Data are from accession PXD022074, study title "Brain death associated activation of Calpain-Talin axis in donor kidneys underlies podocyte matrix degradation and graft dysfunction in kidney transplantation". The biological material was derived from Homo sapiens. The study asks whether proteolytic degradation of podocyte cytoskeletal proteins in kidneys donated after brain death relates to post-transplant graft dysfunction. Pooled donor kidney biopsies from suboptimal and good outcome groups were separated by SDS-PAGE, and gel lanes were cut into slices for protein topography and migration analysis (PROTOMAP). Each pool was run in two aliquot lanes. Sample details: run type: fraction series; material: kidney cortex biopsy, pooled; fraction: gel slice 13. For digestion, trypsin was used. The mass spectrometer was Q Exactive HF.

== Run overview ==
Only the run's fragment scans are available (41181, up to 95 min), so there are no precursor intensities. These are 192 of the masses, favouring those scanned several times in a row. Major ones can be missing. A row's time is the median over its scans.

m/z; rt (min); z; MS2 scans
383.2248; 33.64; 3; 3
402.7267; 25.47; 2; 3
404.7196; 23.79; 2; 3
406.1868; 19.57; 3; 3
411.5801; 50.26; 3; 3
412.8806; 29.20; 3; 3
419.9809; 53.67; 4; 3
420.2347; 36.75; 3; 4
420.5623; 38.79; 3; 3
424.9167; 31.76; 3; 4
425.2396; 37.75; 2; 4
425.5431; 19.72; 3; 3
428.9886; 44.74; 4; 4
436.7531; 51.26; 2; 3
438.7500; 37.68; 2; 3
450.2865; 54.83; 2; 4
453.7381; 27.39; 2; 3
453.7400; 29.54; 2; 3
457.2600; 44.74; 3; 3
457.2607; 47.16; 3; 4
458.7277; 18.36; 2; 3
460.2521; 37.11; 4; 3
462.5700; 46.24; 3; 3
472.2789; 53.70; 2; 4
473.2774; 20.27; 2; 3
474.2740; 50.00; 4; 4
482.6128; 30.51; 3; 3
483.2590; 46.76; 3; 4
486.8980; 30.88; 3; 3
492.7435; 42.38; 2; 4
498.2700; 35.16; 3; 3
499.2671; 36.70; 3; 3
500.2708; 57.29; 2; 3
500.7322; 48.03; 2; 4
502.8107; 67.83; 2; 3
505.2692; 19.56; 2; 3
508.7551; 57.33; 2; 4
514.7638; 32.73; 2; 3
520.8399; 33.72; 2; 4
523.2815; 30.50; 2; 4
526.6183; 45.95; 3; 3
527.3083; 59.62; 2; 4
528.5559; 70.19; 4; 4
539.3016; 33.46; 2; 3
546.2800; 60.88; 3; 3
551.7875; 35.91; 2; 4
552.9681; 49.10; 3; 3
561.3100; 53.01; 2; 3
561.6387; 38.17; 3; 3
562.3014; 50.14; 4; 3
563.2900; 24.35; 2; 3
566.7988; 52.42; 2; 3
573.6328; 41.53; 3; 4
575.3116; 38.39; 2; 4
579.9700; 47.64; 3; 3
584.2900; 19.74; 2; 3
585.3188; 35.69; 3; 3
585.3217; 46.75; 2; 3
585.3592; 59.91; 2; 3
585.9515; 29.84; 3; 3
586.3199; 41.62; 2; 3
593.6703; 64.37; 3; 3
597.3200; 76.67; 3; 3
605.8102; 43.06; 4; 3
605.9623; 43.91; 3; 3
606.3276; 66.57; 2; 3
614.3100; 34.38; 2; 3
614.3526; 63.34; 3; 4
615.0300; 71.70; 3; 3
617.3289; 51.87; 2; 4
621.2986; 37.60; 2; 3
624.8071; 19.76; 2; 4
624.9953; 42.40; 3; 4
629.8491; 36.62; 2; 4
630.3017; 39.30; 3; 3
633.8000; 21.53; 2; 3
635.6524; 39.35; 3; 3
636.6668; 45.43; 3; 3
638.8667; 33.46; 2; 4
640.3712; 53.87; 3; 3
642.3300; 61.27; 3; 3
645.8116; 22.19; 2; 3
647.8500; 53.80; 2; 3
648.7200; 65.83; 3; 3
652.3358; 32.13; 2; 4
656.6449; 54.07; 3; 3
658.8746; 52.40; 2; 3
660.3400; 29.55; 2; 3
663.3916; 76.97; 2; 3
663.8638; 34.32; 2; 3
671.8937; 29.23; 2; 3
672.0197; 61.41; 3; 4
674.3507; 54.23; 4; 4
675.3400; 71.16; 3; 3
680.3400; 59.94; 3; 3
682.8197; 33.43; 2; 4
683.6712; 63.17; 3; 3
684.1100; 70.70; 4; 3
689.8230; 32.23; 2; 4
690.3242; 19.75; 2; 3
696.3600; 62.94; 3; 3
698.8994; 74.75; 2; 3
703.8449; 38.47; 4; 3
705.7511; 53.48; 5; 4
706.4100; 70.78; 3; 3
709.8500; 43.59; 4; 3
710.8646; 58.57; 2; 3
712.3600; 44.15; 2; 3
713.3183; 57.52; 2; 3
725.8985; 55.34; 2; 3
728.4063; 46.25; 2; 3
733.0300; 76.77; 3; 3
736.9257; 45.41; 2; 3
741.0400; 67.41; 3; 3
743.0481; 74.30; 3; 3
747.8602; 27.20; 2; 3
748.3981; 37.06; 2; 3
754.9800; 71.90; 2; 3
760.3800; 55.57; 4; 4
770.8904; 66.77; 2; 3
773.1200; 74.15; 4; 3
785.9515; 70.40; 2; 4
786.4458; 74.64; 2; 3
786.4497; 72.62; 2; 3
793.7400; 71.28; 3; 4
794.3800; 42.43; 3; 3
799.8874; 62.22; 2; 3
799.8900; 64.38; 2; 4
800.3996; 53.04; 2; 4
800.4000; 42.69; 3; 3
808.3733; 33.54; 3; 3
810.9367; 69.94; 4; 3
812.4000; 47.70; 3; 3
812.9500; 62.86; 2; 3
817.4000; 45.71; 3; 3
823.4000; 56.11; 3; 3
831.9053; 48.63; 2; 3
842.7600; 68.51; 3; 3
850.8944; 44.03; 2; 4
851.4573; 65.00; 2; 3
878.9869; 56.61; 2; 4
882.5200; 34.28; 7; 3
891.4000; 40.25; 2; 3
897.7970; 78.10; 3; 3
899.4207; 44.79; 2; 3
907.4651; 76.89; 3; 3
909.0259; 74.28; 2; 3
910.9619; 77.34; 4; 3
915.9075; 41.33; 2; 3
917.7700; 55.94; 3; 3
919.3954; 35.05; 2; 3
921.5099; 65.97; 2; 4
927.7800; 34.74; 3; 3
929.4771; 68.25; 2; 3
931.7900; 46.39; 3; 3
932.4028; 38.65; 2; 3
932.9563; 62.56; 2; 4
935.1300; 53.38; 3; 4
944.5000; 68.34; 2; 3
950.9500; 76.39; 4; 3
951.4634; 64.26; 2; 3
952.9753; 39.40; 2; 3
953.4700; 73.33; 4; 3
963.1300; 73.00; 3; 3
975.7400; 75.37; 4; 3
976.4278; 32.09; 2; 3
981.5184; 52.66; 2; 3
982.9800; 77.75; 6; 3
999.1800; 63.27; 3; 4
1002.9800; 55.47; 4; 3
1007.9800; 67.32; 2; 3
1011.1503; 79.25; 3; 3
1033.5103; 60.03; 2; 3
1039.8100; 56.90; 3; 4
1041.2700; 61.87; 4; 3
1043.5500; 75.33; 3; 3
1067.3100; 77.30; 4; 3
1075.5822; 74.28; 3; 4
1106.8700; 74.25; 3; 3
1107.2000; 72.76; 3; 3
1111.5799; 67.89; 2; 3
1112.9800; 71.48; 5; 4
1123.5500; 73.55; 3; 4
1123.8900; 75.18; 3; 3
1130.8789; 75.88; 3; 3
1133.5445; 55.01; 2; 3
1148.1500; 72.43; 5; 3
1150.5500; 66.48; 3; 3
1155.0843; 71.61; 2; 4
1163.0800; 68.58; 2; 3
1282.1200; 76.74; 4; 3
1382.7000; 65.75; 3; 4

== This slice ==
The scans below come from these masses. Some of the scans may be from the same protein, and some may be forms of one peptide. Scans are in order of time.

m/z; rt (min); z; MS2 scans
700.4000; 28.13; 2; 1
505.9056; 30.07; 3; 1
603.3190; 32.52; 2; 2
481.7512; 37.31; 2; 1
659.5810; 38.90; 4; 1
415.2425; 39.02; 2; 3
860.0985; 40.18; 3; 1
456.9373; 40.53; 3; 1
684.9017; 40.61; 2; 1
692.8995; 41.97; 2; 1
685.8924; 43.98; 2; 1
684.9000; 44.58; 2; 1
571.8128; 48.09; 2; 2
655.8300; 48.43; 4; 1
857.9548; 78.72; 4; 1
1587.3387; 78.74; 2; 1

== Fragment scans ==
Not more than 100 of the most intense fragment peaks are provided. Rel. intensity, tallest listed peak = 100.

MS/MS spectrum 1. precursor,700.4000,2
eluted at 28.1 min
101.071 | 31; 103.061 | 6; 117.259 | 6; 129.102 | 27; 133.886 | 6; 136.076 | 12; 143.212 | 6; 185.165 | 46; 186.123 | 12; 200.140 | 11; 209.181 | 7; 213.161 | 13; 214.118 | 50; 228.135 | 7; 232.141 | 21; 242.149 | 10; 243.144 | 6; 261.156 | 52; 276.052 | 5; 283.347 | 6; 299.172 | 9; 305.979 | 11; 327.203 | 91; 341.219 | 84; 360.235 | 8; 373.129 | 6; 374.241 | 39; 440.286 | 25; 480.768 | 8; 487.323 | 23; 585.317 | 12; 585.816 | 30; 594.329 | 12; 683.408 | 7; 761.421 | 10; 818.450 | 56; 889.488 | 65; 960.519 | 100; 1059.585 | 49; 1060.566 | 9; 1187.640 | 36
Top hit: no peptide assigned

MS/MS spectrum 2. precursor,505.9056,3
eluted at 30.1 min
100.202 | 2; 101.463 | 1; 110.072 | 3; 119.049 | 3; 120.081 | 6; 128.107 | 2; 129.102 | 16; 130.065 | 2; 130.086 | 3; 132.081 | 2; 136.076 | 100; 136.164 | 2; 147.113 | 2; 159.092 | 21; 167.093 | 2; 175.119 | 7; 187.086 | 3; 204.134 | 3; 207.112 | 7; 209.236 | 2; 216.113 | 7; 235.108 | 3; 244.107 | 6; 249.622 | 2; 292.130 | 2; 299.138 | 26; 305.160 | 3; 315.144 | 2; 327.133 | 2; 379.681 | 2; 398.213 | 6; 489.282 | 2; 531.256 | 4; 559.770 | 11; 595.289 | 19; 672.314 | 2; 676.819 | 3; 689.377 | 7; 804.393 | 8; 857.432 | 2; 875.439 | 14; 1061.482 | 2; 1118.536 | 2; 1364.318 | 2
Top hit: YYAGWADKYH[Carbamidomethyl]GK (75%)
Interpreted peaks: [(110.072, "H immonium"), (129.102, "y(1)-H2O"), (130.086, "y(1)-NH3"), (136.076, "Y immonium"), (147.113, "y(1)"), (159.092, "W immonium"), (204.134, "y(2)"), (207.112, "YA-CO internal"), (216.113, "GW-CO internal"), (235.108, "YA internal"), (244.107, "GW internal"), (292.130, "YAG internal"), (299.138, "a(2)"), (315.144, "AGW internal"), (327.133, "b(2)"), (398.213, "y(3)"), (531.256, "y(8) 2+"), (559.770, "y(9) 2+"), (595.289, "y(10) 2+"), (676.819, "y(11) 2+"), (689.377, "y(5)"), (804.393, "y(6)"), (857.432, "y(7)-H2O"), (875.439, "y(7)"), (1118.536, "y(9)")]

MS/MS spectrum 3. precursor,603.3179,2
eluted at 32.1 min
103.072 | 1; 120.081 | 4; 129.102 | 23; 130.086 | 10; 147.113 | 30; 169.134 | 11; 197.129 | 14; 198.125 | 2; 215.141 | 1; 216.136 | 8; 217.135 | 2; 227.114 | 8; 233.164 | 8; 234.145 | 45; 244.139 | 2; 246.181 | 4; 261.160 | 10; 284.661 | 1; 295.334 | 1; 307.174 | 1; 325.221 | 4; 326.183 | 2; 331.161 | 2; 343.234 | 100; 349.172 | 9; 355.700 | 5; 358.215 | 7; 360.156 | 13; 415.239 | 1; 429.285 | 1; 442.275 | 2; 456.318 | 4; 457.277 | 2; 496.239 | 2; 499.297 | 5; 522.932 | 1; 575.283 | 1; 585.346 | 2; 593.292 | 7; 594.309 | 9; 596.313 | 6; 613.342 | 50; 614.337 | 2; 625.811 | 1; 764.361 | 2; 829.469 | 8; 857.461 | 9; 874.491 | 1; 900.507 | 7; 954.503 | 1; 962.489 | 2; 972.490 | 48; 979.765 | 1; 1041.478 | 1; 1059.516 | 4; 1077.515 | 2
Top hit: SRVVGNPFDSK (99%)
Interpreted peaks: [(120.081, "F immonium"), (129.102, "y(1)-H2O"), (130.086, "y(1)-NH3"), (147.113, "y(1)"), (216.136, "y(2)-H2O"), (227.114, "b(2)-NH3"), (234.145, "y(2)"), (244.139, "b(2)"), (307.174, "b(6) 2+"), (326.183, "b(3)-NH3"), (331.161, "y(3)-H2O"), (349.172, "y(3)"), (355.700, "b(7) 2+"), (360.156, "PFD internal"), (442.275, "b(4)"), (496.239, "y(4)"), (499.297, "b(5)"), (575.283, "y(5)-H2O"), (585.346, "a(6)"), (593.292, "y(5)"), (594.309, "p-H2O 2+"), (596.313, "b(6)-NH3"), (613.342, "b(6)"), (764.361, "y(7)"), (829.469, "a(8)"), (857.461, "b(8)"), (962.489, "y(9)"), (972.490, "b(9)"), (1059.516, "b(10)")]

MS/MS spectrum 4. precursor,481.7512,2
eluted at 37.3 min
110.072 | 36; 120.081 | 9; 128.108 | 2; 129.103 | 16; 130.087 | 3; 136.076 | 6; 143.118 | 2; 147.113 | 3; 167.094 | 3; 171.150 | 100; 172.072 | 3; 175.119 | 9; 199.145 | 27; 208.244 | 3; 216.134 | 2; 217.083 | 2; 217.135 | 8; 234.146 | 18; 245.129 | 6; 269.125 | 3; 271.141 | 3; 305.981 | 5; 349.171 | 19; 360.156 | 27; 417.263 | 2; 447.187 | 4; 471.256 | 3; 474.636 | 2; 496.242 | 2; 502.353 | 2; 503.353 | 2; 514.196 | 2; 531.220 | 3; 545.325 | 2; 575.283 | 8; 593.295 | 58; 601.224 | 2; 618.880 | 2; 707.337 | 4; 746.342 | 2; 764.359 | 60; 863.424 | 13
Against scan 3, this peptide measures about 243.13 Da lighter. Recurring here: that scan's y(1), y(2), y(3), y(4), y(5) and y(7). Moved by the same mass: scan 3's b(4) to 199.145 (b(2) here).
Top hit: VVGNPFDSK (99%)
Interpreted peaks: [(120.081, "F immonium"), (129.103, "y(1)-H2O"), (130.087, "y(1)-NH3"), (147.113, "y(1)"), (171.150, "a(2)"), (172.072, "GN internal"), (199.145, "b(2)"), (216.134, "y(2)-H2O"), (217.135, "PF-CO internal"), (234.146, "y(2)"), (245.129, "PF internal"), (269.125, "GNP internal"), (271.141, "VGN internal"), (349.171, "y(3)"), (360.156, "PFD internal"), (447.187, "PFDS internal"), (496.242, "y(4)"), (575.283, "y(5)-H2O"), (593.295, "y(5)"), (707.337, "y(6)"), (746.342, "y(7)-H2O"), (764.359, "y(7)"), (863.424, "y(8)")]

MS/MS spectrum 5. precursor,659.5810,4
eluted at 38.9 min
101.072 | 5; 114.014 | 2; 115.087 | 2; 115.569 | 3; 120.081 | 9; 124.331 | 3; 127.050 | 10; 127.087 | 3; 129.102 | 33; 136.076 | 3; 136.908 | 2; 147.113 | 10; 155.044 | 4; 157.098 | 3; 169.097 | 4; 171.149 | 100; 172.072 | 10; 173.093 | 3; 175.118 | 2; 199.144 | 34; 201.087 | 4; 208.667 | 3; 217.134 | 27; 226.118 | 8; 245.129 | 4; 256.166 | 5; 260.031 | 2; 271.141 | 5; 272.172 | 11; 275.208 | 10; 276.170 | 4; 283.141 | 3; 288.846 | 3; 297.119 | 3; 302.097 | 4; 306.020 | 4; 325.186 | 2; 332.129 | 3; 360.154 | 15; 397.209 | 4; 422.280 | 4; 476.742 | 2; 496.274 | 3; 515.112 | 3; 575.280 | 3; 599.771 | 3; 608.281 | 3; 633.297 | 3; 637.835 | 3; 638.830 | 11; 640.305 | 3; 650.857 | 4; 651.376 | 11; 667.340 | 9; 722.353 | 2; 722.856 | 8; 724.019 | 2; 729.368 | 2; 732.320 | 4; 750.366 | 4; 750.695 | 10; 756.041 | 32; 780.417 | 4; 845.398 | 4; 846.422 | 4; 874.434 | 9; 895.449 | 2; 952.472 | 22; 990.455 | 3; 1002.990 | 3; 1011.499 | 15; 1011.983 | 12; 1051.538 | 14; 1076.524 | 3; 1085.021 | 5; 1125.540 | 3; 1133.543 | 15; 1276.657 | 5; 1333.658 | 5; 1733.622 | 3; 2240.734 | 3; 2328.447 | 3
Top hit: VVGNPFDSKTEQGPQVD[Carbamidomethyl]ETQFKK (80%) / VVGNPFDSKTEQGPQVDE[Carbamidomethyl]TQFKK (10%)
Interpreted peaks (best match): [(101.072, "Q immonium"), (120.081, "F immonium"), (129.102, "y(1)-H2O"), (147.113, "y(1)"), (157.098, "VG internal"), (171.149, "a(2)"), (172.072, "GN internal"), (199.144, "b(2)"), (217.134, "PF-CO internal"), (226.118, "PQ internal"), (245.129, "PF internal"), (256.166, "b(3)"), (271.141, "VGN internal"), (275.208, "y(2)"), (276.170, "FK internal"), (283.141, "QGP internal"), (302.097, "D[Carbamidomethyl]E internal"), (325.186, "PQV internal"), (360.154, "PFD internal"), (422.280, "y(3)"), (476.742, "y(7) 2+"), (575.280, "PFDSK internal"), (638.830, "y(10) 2+"), (651.376, "y(5)"), (667.340, "y(11) 2+"), (722.353, "y(12)-H2O 2+"), (722.856, "y(12)-NH3 2+"), (729.368, "b(7)"), (756.041, "y(19) 3+"), (780.417, "y(6)"), (846.422, "y(14) 2+"), (952.472, "y(7)"), (1002.990, "y(17)-NH3 2+"), (1011.499, "y(17) 2+"), (1051.538, "y(8)"), (1076.524, "y(18)-NH3 2+"), (1085.021, "y(18) 2+"), (1133.543, "y(19) 2+"), (1276.657, "y(10)"), (1333.658, "y(11)")]

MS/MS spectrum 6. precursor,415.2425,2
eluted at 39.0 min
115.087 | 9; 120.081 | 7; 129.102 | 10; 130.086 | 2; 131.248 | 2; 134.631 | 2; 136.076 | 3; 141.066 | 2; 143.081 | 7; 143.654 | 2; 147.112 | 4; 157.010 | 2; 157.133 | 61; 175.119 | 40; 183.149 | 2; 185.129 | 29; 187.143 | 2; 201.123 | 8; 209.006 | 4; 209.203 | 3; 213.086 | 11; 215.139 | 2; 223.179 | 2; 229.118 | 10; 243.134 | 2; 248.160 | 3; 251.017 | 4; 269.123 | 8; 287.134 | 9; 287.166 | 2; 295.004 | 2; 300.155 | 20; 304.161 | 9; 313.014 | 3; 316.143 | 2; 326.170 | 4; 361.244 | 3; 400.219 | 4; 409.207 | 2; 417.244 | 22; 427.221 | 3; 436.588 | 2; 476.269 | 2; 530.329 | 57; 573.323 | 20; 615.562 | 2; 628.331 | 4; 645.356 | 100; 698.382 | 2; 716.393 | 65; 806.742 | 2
Top hit: LADLIER (99%)
Interpreted peaks: [(157.133, "a(2)"), (175.119, "y(1)"), (185.129, "b(2)"), (201.123, "DL-CO internal"), (215.139, "IE-CO internal"), (229.118, "DL internal"), (243.134, "IE internal"), (287.134, "y(2)-NH3"), (300.155, "b(3)"), (304.161, "y(2)"), (400.219, "y(3)-NH3"), (417.244, "y(3)"), (530.329, "y(4)"), (628.331, "y(5)-NH3"), (645.356, "y(5)"), (698.382, "y(6)-H2O"), (716.393, "y(6)")]

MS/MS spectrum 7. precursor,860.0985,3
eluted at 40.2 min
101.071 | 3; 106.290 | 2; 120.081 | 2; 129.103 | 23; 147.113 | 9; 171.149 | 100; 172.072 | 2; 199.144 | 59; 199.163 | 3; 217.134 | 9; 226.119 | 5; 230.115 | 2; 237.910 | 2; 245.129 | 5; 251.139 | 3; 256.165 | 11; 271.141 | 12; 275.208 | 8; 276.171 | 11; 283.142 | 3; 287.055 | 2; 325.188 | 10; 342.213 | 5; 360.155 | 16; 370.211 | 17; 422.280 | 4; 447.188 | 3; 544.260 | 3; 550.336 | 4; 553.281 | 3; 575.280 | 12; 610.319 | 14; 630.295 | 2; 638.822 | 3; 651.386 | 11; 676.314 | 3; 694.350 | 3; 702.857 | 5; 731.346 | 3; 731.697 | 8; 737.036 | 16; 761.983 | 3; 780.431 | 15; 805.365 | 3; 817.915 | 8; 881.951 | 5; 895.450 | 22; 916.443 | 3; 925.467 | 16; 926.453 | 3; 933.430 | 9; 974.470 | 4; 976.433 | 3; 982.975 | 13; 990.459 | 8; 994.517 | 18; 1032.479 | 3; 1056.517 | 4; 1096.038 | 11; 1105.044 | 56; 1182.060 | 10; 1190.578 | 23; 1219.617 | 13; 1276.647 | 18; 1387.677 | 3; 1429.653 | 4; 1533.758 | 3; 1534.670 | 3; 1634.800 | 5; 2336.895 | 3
Top hit: VVGNPFDSKTEQGPQVDETQFKK (99%)
Interpreted peaks: [(101.071, "Q immonium"), (120.081, "F immonium"), (129.103, "y(1)-H2O"), (147.113, "y(1)"), (171.149, "a(2)"), (172.072, "GN internal"), (199.144, "b(2)"), (217.134, "PF-CO internal"), (226.119, "PQ internal"), (230.115, "TQ internal"), (245.129, "PF internal"), (256.165, "b(3)"), (271.141, "VGN internal"), (275.208, "y(2)"), (276.171, "FK internal"), (283.142, "QGP internal"), (325.188, "PQV internal"), (342.213, "a(4)"), (360.155, "PFD internal"), (370.211, "b(4)"), (422.280, "y(3)"), (447.188, "PFDS internal"), (550.336, "y(4)"), (553.281, "y(9)-NH3 2+"), (575.280, "PFDSK internal"), (610.319, "y(10) 2+"), (638.822, "y(11) 2+"), (651.386, "y(5)"), (694.350, "y(12)-NH3 2+"), (702.857, "y(12) 2+"), (780.431, "y(6)"), (817.915, "y(14) 2+"), (881.951, "y(15) 2+"), (895.450, "y(7)"), (925.467, "y(16) 2+"), (974.470, "y(17)-NH3 2+"), (982.975, "y(17) 2+"), (994.517, "y(8)"), (1056.517, "y(18) 2+"), (1096.038, "y(19)-H2O 2+"), (1105.044, "y(19) 2+"), (1182.060, "y(21)-NH3 2+"), (1190.578, "y(21) 2+"), (1219.617, "y(10)"), (1276.647, "y(11)"), (1387.677, "y(12)-NH3"), (1533.758, "y(13)"), (1634.800, "y(14)")]

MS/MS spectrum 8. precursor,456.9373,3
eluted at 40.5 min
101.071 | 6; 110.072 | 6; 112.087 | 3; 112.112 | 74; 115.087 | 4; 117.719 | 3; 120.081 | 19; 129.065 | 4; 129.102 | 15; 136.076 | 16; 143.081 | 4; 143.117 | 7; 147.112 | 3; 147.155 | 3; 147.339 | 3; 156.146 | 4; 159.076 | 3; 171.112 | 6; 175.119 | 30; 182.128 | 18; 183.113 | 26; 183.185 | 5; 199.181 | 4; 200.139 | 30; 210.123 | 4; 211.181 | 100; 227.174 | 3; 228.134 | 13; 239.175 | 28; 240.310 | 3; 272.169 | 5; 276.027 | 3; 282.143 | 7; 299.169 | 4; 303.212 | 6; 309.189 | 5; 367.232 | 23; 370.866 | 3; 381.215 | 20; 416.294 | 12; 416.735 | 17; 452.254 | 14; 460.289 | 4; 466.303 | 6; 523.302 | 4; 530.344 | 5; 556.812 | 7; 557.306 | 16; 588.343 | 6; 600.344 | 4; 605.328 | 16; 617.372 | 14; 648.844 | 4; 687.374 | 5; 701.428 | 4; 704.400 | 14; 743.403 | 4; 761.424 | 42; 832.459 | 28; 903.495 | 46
Top hit: [Delta:H(2)C(2)]-VIQVAAGSSNLKR (90%)
Interpreted peaks: [(101.071, "Q immonium"), (112.087, "R-NH3 immonium"), (115.087, "AA-CO internal"), (129.065, "AG internal"), (143.081, "AA internal"), (143.117, "VA-CO internal"), (171.112, "VA internal"), (175.119, "y(1)"), (200.139, "y(3)-NH3 2+"), (211.181, "a(2)"), (228.134, "QV internal"), (239.175, "b(2)"), (299.169, "QVA internal"), (303.212, "y(2)"), (309.189, "y(5) 2+"), (367.232, "b(3)"), (381.215, "y(7) 2+"), (416.294, "y(3)"), (416.735, "y(8) 2+"), (452.254, "y(9) 2+"), (466.303, "b(4)"), (530.344, "y(4)"), (556.812, "y(11)-H2O 2+"), (557.306, "y(11)-NH3 2+"), (600.344, "y(5)-NH3"), (617.372, "y(5)"), (687.374, "y(6)-NH3"), (704.400, "y(6)"), (743.403, "y(7)-H2O"), (761.424, "y(7)"), (832.459, "y(8)"), (903.495, "y(9)")]

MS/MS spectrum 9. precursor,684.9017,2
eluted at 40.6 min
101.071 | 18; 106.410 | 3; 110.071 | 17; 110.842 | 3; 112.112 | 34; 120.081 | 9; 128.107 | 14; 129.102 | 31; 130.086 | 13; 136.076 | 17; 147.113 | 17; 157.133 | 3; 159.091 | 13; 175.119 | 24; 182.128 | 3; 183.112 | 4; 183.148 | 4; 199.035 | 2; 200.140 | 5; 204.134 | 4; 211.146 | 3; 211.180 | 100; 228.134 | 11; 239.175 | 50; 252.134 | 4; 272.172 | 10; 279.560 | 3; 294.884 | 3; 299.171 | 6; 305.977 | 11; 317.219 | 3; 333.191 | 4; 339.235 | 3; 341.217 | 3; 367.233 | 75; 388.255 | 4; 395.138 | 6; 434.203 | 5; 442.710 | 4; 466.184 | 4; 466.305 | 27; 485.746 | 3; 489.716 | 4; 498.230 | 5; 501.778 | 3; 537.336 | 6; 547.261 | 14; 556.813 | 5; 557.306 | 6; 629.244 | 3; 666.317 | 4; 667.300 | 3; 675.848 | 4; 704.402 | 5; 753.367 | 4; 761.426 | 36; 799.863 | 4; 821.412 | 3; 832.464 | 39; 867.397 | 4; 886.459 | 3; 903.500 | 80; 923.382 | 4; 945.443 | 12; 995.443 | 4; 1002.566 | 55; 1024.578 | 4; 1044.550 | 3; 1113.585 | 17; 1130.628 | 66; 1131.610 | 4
The same neutral mass as scan 8, at another charge and at about the same time. Shared peaks include scan 8's b(2), b(3), b(4), y(1), y(6), y(7), y(8) and y(9).
Top hit: [Delta:H(2)C(2)]-VIQVAAGSSNLKR (85%)
Interpreted peaks: [(101.071, "Q immonium"), (175.119, "y(1)"), (200.140, "QV-CO internal"), (211.180, "a(2)"), (228.134, "QV internal"), (239.175, "b(2)"), (299.171, "QVA internal"), (339.235, "a(3)"), (341.217, "IQV internal"), (367.233, "b(3)"), (466.305, "b(4)"), (537.336, "b(5)"), (556.813, "y(11)-H2O 2+"), (557.306, "y(11)-NH3 2+"), (704.402, "y(6)"), (761.426, "y(7)"), (832.464, "y(8)"), (903.500, "y(9)"), (1002.566, "y(10)"), (1130.628, "y(11)")]

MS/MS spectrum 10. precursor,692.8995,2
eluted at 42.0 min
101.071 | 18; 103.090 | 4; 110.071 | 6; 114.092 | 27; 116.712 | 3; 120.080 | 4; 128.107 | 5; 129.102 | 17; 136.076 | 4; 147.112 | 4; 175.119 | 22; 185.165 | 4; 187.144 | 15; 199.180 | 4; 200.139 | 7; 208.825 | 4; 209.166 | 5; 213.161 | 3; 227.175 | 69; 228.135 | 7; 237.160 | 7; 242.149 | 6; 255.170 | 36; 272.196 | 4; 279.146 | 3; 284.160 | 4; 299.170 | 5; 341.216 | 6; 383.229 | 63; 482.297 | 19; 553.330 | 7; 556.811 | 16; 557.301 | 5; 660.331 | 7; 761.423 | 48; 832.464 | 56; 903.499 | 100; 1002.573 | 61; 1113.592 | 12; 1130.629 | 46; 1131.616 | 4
Compared with scan 8, the neutral mass is about 15.99 Da heavier. Recurring here: scan 8's y(1), y(7), y(8) and y(9). Shifted by that mass: scan 8's b(2) to 255.170, b(3) to 383.229, b(4) to 482.297.
Top hit: [Acetyl]-VIQVAAGSSNLKR (80%)
Interpreted peaks: [(101.071, "Q immonium"), (114.092, "a(1)"), (175.119, "y(1)"), (200.139, "QV-CO internal"), (227.175, "a(2)"), (228.135, "QV internal"), (237.160, "b(2)-H2O"), (242.149, "IQ internal"), (255.170, "b(2)"), (299.170, "QVA internal"), (341.216, "IQV internal"), (383.229, "b(3)"), (482.297, "b(4)"), (553.330, "b(5)"), (556.811, "y(11)-H2O 2+"), (557.301, "y(11)-NH3 2+"), (761.423, "y(7)"), (832.464, "y(8)"), (903.499, "y(9)"), (1002.573, "y(10)"), (1113.592, "y(11)-NH3"), (1130.629, "y(11)")]

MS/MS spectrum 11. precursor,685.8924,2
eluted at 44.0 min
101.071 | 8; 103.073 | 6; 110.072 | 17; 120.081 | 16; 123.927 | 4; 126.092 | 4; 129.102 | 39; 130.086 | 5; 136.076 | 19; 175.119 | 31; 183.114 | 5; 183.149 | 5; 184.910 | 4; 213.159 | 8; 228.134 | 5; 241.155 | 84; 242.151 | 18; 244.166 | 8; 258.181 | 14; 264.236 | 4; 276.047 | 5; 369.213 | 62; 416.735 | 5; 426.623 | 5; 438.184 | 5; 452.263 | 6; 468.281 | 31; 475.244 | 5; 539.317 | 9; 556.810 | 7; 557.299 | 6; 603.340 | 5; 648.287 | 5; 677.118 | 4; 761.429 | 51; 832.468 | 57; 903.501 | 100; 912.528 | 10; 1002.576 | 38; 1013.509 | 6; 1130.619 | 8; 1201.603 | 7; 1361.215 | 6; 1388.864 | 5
Against scan 8, the neutral mass is about 1.98 Da heavier. Shared peaks include scan 8's y(1), y(7), y(8), y(8) 2+ and y(9). Moved by the same mass: that scan's b(2) to 241.155, b(3) to 369.213, b(4) to 468.281.
Top hit: [Formyl]-VIQVAAGSSNLKR (85%)
Interpreted peaks: [(101.071, "Q immonium"), (175.119, "y(1)"), (213.159, "a(2)"), (228.134, "QV internal"), (241.155, "b(2)"), (242.151, "IQ internal"), (369.213, "b(3)"), (416.735, "y(8) 2+"), (468.281, "b(4)"), (539.317, "b(5)"), (556.810, "y(11)-H2O 2+"), (557.299, "y(11)-NH3 2+"), (761.429, "y(7)"), (832.468, "y(8)"), (903.501, "y(9)"), (1002.576, "y(10)"), (1130.619, "y(11)")]

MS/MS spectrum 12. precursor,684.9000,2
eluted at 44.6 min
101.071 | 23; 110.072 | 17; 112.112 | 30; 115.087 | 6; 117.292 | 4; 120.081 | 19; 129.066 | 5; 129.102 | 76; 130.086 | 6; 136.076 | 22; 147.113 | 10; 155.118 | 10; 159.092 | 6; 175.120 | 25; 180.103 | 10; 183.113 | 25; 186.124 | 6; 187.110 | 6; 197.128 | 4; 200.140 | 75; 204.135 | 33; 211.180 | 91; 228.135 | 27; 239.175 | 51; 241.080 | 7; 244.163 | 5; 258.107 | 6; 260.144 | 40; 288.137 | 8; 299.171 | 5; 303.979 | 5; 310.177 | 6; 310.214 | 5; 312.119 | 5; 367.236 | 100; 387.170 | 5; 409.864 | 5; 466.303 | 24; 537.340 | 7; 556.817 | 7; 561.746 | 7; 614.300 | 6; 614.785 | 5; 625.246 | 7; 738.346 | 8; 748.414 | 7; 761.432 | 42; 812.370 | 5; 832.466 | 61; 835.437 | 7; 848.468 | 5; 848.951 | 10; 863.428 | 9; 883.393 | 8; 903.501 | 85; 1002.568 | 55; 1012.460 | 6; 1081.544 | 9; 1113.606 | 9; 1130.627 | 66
Same precursor as scan 9, but 4 min later. Shared peaks include scan 9's b(4), b(5), y(1), y(7), y(8), y(9), y(10) and y(11).
Top hit: [Delta:H(2)C(2)]-VIQVAAGSSNLKR (80%)
Interpreted peaks: [(101.071, "Q immonium"), (129.066, "AG internal"), (175.120, "y(1)"), (200.140, "QV-CO internal"), (211.180, "a(2)"), (228.135, "QV internal"), (239.175, "b(2)"), (299.171, "QVA internal"), (367.236, "b(3)"), (466.303, "b(4)"), (537.340, "b(5)"), (556.817, "y(11)-H2O 2+"), (761.432, "y(7)"), (832.466, "y(8)"), (903.501, "y(9)"), (1002.568, "y(10)"), (1113.606, "y(11)-NH3"), (1130.627, "y(11)")]

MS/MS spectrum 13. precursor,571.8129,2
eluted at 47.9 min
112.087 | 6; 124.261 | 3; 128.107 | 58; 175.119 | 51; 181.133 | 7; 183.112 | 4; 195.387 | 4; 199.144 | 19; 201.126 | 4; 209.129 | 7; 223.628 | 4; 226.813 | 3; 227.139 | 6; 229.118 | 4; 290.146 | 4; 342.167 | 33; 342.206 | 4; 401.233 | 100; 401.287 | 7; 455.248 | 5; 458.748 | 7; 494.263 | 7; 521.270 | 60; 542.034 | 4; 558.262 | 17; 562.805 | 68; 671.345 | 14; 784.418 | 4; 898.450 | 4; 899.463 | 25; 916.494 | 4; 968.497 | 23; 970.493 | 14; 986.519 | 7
Top hit: [Acetyl]-LADLIERDR (85%)
Interpreted peaks: [(112.087, "R-NH3 immonium"), (128.107, "a(1)"), (175.119, "y(1)"), (199.144, "a(2)"), (209.129, "b(2)-H2O"), (227.139, "b(2)"), (229.118, "DL internal"), (290.146, "y(2)"), (342.167, "b(3)"), (401.233, "y(6) 2+"), (455.248, "b(4)"), (458.748, "y(7) 2+"), (494.263, "y(8) 2+"), (558.262, "y(4)-NH3"), (562.805, "p-H2O 2+"), (671.345, "y(5)-NH3"), (784.418, "y(6)-NH3"), (899.463, "y(7)-NH3"), (916.494, "y(7)"), (968.497, "b(8)"), (970.493, "y(8)-NH3")]

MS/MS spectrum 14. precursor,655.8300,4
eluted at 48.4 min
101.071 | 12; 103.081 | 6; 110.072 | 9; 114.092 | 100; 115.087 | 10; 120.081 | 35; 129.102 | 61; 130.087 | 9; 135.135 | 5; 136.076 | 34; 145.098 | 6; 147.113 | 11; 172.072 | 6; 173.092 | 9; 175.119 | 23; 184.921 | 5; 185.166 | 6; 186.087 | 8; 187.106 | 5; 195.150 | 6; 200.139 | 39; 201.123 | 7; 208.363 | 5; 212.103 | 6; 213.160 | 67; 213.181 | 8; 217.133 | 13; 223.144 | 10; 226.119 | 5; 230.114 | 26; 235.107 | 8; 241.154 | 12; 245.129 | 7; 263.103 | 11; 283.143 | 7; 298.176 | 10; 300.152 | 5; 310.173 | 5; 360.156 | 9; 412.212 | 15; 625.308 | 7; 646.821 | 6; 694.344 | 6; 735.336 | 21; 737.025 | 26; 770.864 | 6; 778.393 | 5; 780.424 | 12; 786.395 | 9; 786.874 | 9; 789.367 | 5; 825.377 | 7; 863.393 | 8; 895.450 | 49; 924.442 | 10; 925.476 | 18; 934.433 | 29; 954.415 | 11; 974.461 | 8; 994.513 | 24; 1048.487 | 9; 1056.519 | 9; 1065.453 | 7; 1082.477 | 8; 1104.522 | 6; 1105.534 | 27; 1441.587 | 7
Top hit: [Acetyl]-VVGNPFDSKTEQGPQVDETQFKK (35%)
Interpreted peaks: [(101.071, "Q immonium"), (114.092, "a(1)"), (120.081, "F immonium"), (129.102, "y(1)-H2O"), (130.087, "y(1)-NH3"), (147.113, "y(1)"), (172.072, "GN internal"), (186.087, "QG internal"), (212.103, "NP internal"), (213.160, "a(2)"), (217.133, "PF-CO internal"), (223.144, "b(2)-H2O"), (226.119, "PQ internal"), (230.114, "TQ internal"), (235.107, "FD-CO internal"), (241.154, "b(2)"), (245.129, "PF internal"), (263.103, "FD internal"), (298.176, "b(3)"), (360.156, "PFD internal"), (412.212, "b(4)"), (694.344, "y(12)-NH3 2+"), (737.025, "y(19) 3+"), (780.424, "y(6)"), (895.450, "y(7)"), (925.476, "y(16) 2+"), (974.461, "y(17)-NH3 2+"), (994.513, "y(8)"), (1056.519, "y(18) 2+"), (1105.534, "y(9)-NH3")]

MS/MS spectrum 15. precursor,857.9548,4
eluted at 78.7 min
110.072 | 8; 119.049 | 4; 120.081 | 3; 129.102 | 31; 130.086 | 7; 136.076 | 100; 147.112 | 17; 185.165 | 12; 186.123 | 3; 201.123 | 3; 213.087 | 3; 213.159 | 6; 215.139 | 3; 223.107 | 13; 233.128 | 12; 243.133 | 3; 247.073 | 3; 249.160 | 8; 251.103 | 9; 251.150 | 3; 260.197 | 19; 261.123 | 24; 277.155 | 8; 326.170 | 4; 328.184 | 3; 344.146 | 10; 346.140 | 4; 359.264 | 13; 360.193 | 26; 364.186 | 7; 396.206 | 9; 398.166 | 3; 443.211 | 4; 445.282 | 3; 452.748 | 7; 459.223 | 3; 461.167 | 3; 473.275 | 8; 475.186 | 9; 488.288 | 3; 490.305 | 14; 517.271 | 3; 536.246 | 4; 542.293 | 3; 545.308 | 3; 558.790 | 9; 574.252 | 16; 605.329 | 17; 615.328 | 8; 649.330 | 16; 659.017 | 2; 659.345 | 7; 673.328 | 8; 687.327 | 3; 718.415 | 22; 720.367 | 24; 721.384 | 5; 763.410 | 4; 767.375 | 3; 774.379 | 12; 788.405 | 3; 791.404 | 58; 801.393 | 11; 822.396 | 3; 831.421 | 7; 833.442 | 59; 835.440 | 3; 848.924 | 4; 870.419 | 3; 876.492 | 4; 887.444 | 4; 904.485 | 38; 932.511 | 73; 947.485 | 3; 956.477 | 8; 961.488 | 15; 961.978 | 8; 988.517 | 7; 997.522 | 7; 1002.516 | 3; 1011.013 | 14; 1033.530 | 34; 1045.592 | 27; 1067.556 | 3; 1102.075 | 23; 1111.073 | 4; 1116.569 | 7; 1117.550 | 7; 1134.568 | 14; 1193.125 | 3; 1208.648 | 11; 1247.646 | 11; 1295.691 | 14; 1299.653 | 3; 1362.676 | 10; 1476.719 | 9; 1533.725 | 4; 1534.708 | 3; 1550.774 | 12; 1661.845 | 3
Top hit: DRTYLAALETLDNGKPYVISYLVDLDMVLK (99%)
Interpreted peaks: [(129.102, "y(1)-H2O"), (130.086, "y(1)-NH3"), (136.076, "Y immonium"), (147.112, "y(1)"), (185.165, "VI-CO internal"), (186.123, "GK internal"), (201.123, "IS internal"), (213.159, "VI internal"), (215.139, "TL internal"), (223.107, "SY-CO internal"), (233.128, "PY-CO internal"), (243.133, "LE internal"), (247.073, "DM internal"), (249.160, "YL-CO internal"), (251.103, "SY internal"), (260.197, "y(2)"), (261.123, "PY internal"), (277.155, "YL internal"), (328.184, "LVD internal"), (344.146, "DLD internal"), (346.140, "DMV internal"), (359.264, "y(3)"), (360.193, "PYV internal"), (364.186, "ISY internal"), (396.206, "b(7) 2+"), (443.211, "VDLD internal"), (452.748, "b(8) 2+"), (459.223, "LDMV internal"), (473.275, "y(4)-NH3"), (475.186, "DLDM internal"), (488.288, "KPYV internal"), (490.305, "y(4)"), (517.271, "b(9) 2+"), (536.246, "b(4)"), (558.790, "b(10)-H2O 2+"), (605.329, "y(5)"), (615.328, "b(11)-H2O 2+"), (649.330, "b(5)"), (673.328, "b(12)-NH3 2+"), (718.415, "y(6)"), (720.367, "b(6)"), (763.410, "a(7)"), (767.375, "b(14) 2+"), (774.379, "b(7)-NH3"), (791.404, "b(7)"), (831.421, "b(15) 2+"), (833.442, "y(7)"), (876.492, "a(8)"), (904.485, "b(8)"), (932.511, "y(8)"), (961.488, "b(17) 2+"), (1002.516, "b(18)-NH3 2+"), (1011.013, "b(18) 2+"), (1033.530, "b(9)"), (1045.592, "y(9)"), (1067.556, "b(19) 2+"), (1102.075, "b(20)-H2O 2+"), (1111.073, "b(20) 2+"), (1116.569, "b(10)-H2O"), (1117.550, "b(10)-NH3"), (1134.568, "b(10)"), (1208.648, "y(10)"), (1247.646, "b(11)"), (1295.691, "y(11)"), (1362.676, "b(12)"), (1476.719, "b(13)"), (1661.845, "b(15)")]

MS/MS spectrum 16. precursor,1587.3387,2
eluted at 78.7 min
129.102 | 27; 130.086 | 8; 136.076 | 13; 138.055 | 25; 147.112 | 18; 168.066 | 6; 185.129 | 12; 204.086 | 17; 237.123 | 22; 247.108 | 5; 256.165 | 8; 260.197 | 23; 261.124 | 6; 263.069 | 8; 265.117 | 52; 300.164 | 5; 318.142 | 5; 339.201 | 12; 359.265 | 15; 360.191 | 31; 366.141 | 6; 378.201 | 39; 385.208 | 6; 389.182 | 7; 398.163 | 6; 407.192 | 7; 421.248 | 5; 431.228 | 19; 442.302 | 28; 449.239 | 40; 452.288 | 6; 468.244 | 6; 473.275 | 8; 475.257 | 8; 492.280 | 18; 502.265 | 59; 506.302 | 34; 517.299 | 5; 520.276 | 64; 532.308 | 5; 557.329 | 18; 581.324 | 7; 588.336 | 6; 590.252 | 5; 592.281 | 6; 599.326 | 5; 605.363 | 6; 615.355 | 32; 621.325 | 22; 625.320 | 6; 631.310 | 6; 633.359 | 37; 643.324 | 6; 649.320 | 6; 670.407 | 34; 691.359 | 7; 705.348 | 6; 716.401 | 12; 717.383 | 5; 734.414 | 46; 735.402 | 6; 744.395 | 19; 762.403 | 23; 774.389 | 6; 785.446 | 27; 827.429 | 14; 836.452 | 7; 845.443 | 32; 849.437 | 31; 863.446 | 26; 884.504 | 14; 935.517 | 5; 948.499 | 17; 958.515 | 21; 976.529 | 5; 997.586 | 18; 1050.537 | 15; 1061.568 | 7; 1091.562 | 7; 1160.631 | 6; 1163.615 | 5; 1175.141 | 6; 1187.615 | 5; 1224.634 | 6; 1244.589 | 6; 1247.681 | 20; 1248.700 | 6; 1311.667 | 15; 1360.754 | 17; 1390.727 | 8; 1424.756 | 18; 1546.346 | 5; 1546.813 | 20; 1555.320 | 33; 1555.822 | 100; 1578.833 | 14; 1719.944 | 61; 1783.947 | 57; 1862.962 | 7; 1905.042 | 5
Against scan 15, the neutral mass is about 255.13 Da lighter. Shared peaks include that scan's y(1), y(2) and y(3).
Top hit: TYLAALETLDNGKPYVISYLVDLDM[Oxidation]VLK (99%)
Interpreted peaks: [(129.102, "y(1)-H2O"), (130.086, "y(1)-NH3"), (136.076, "Y immonium"), (147.112, "y(1)"), (185.129, "LA internal"), (237.123, "a(2)"), (247.108, "b(2)-H2O"), (256.165, "LAA internal"), (260.197, "y(2)"), (261.124, "PY internal"), (263.069, "DM[Oxidation] internal"), (265.117, "b(2)"), (300.164, "NGK internal"), (359.265, "y(3)"), (360.191, "b(3)-H2O"), (378.201, "b(3)"), (385.208, "AALE internal"), (431.228, "b(4)-H2O"), (442.302, "y(4)-CH4SO"), (449.239, "b(4)"), (473.275, "PYVI internal"), (492.280, "a(5)"), (502.265, "b(5)-H2O"), (506.302, "y(4)"), (520.276, "b(5)"), (557.329, "y(5)-CH4SO"), (605.363, "a(6)"), (615.355, "b(6)-H2O"), (621.325, "y(5)"), (633.359, "b(6)"), (670.407, "y(6)-CH4SO"), (716.401, "y(6)-H2O"), (717.383, "y(6)-NH3"), (734.414, "y(6)"), (744.395, "b(14) 2+"), (762.403, "b(7)"), (845.443, "b(8)-H2O"), (849.437, "y(7)"), (863.446, "b(8)"), (884.504, "y(8)-CH4SO"), (948.499, "y(8)"), (958.515, "b(9)-H2O"), (976.529, "b(9)"), (997.586, "y(9)-CH4SO"), (1091.562, "b(10)"), (1224.634, "y(10)"), (1247.681, "y(11)-CH4SO"), (1311.667, "y(11)"), (1390.727, "b(13)"), (1424.756, "y(12)"), (1578.833, "p-NH3 2+"), (1719.944, "y(15)-CH4SO"), (1783.947, "y(15)"), (1862.962, "b(17)")]

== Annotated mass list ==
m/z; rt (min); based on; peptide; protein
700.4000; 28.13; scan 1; unassigned; -
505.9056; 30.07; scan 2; YYAGWADKYH[Carbamidomethyl]GK (uncertain); ALDH2, if the peptide is right
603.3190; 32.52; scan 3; SRVVGNPFDSK; ALDH2
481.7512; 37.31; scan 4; VVGNPFDSK; ALDH2
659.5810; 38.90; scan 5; VVGNPFDSKTEQGPQVD[Carbamidomethyl]ETQFKK (site uncertain); ALDH2
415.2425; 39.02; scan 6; LADLIER; ALDH2 (or a close relative)
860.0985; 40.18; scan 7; VVGNPFDSKTEQGPQVDETQFKK; ALDH2
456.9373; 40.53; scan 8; [Delta:H(2)C(2)]-VIQVAAGSSNLKR; ALDH2
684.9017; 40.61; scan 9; [Delta:H(2)C(2)]-VIQVAAGSSNLKR; ALDH2
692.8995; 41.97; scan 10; [Acetyl]-VIQVAAGSSNLKR (uncertain); ALDH2, if the peptide is right
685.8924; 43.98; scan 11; [Formyl]-VIQVAAGSSNLKR; ALDH2
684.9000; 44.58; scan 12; [Delta:H(2)C(2)]-VIQVAAGSSNLKR (uncertain); ALDH2, if the peptide is right
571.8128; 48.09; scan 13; [Acetyl]-LADLIERDR; ALDH2 (or a close relative)
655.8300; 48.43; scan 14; [Acetyl]-VVGNPFDSKTEQGPQVDETQFKK (only a guess); ALDH2, if the peptide is right
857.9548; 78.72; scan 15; DRTYLAALETLDNGKPYVISYLVDLDMVLK; ALDH2
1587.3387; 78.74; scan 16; TYLAALETLDNGKPYVISYLVDLDM[Oxidation]VLK; ALDH2

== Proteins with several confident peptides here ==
- Scans 3, 4, 5, 6, 7, 8, 9, 11, 13, 15 and 16: 8 peptides of Aldehyde dehydrogenase, mitochondrial (ALDH2, P05091). These scans cover residues 108-144, 269-281 and 345-369 of its 517 residues. 2 of the peptides could also come from a close relative. Scans 2, 10, 12 and 14 may belong here too.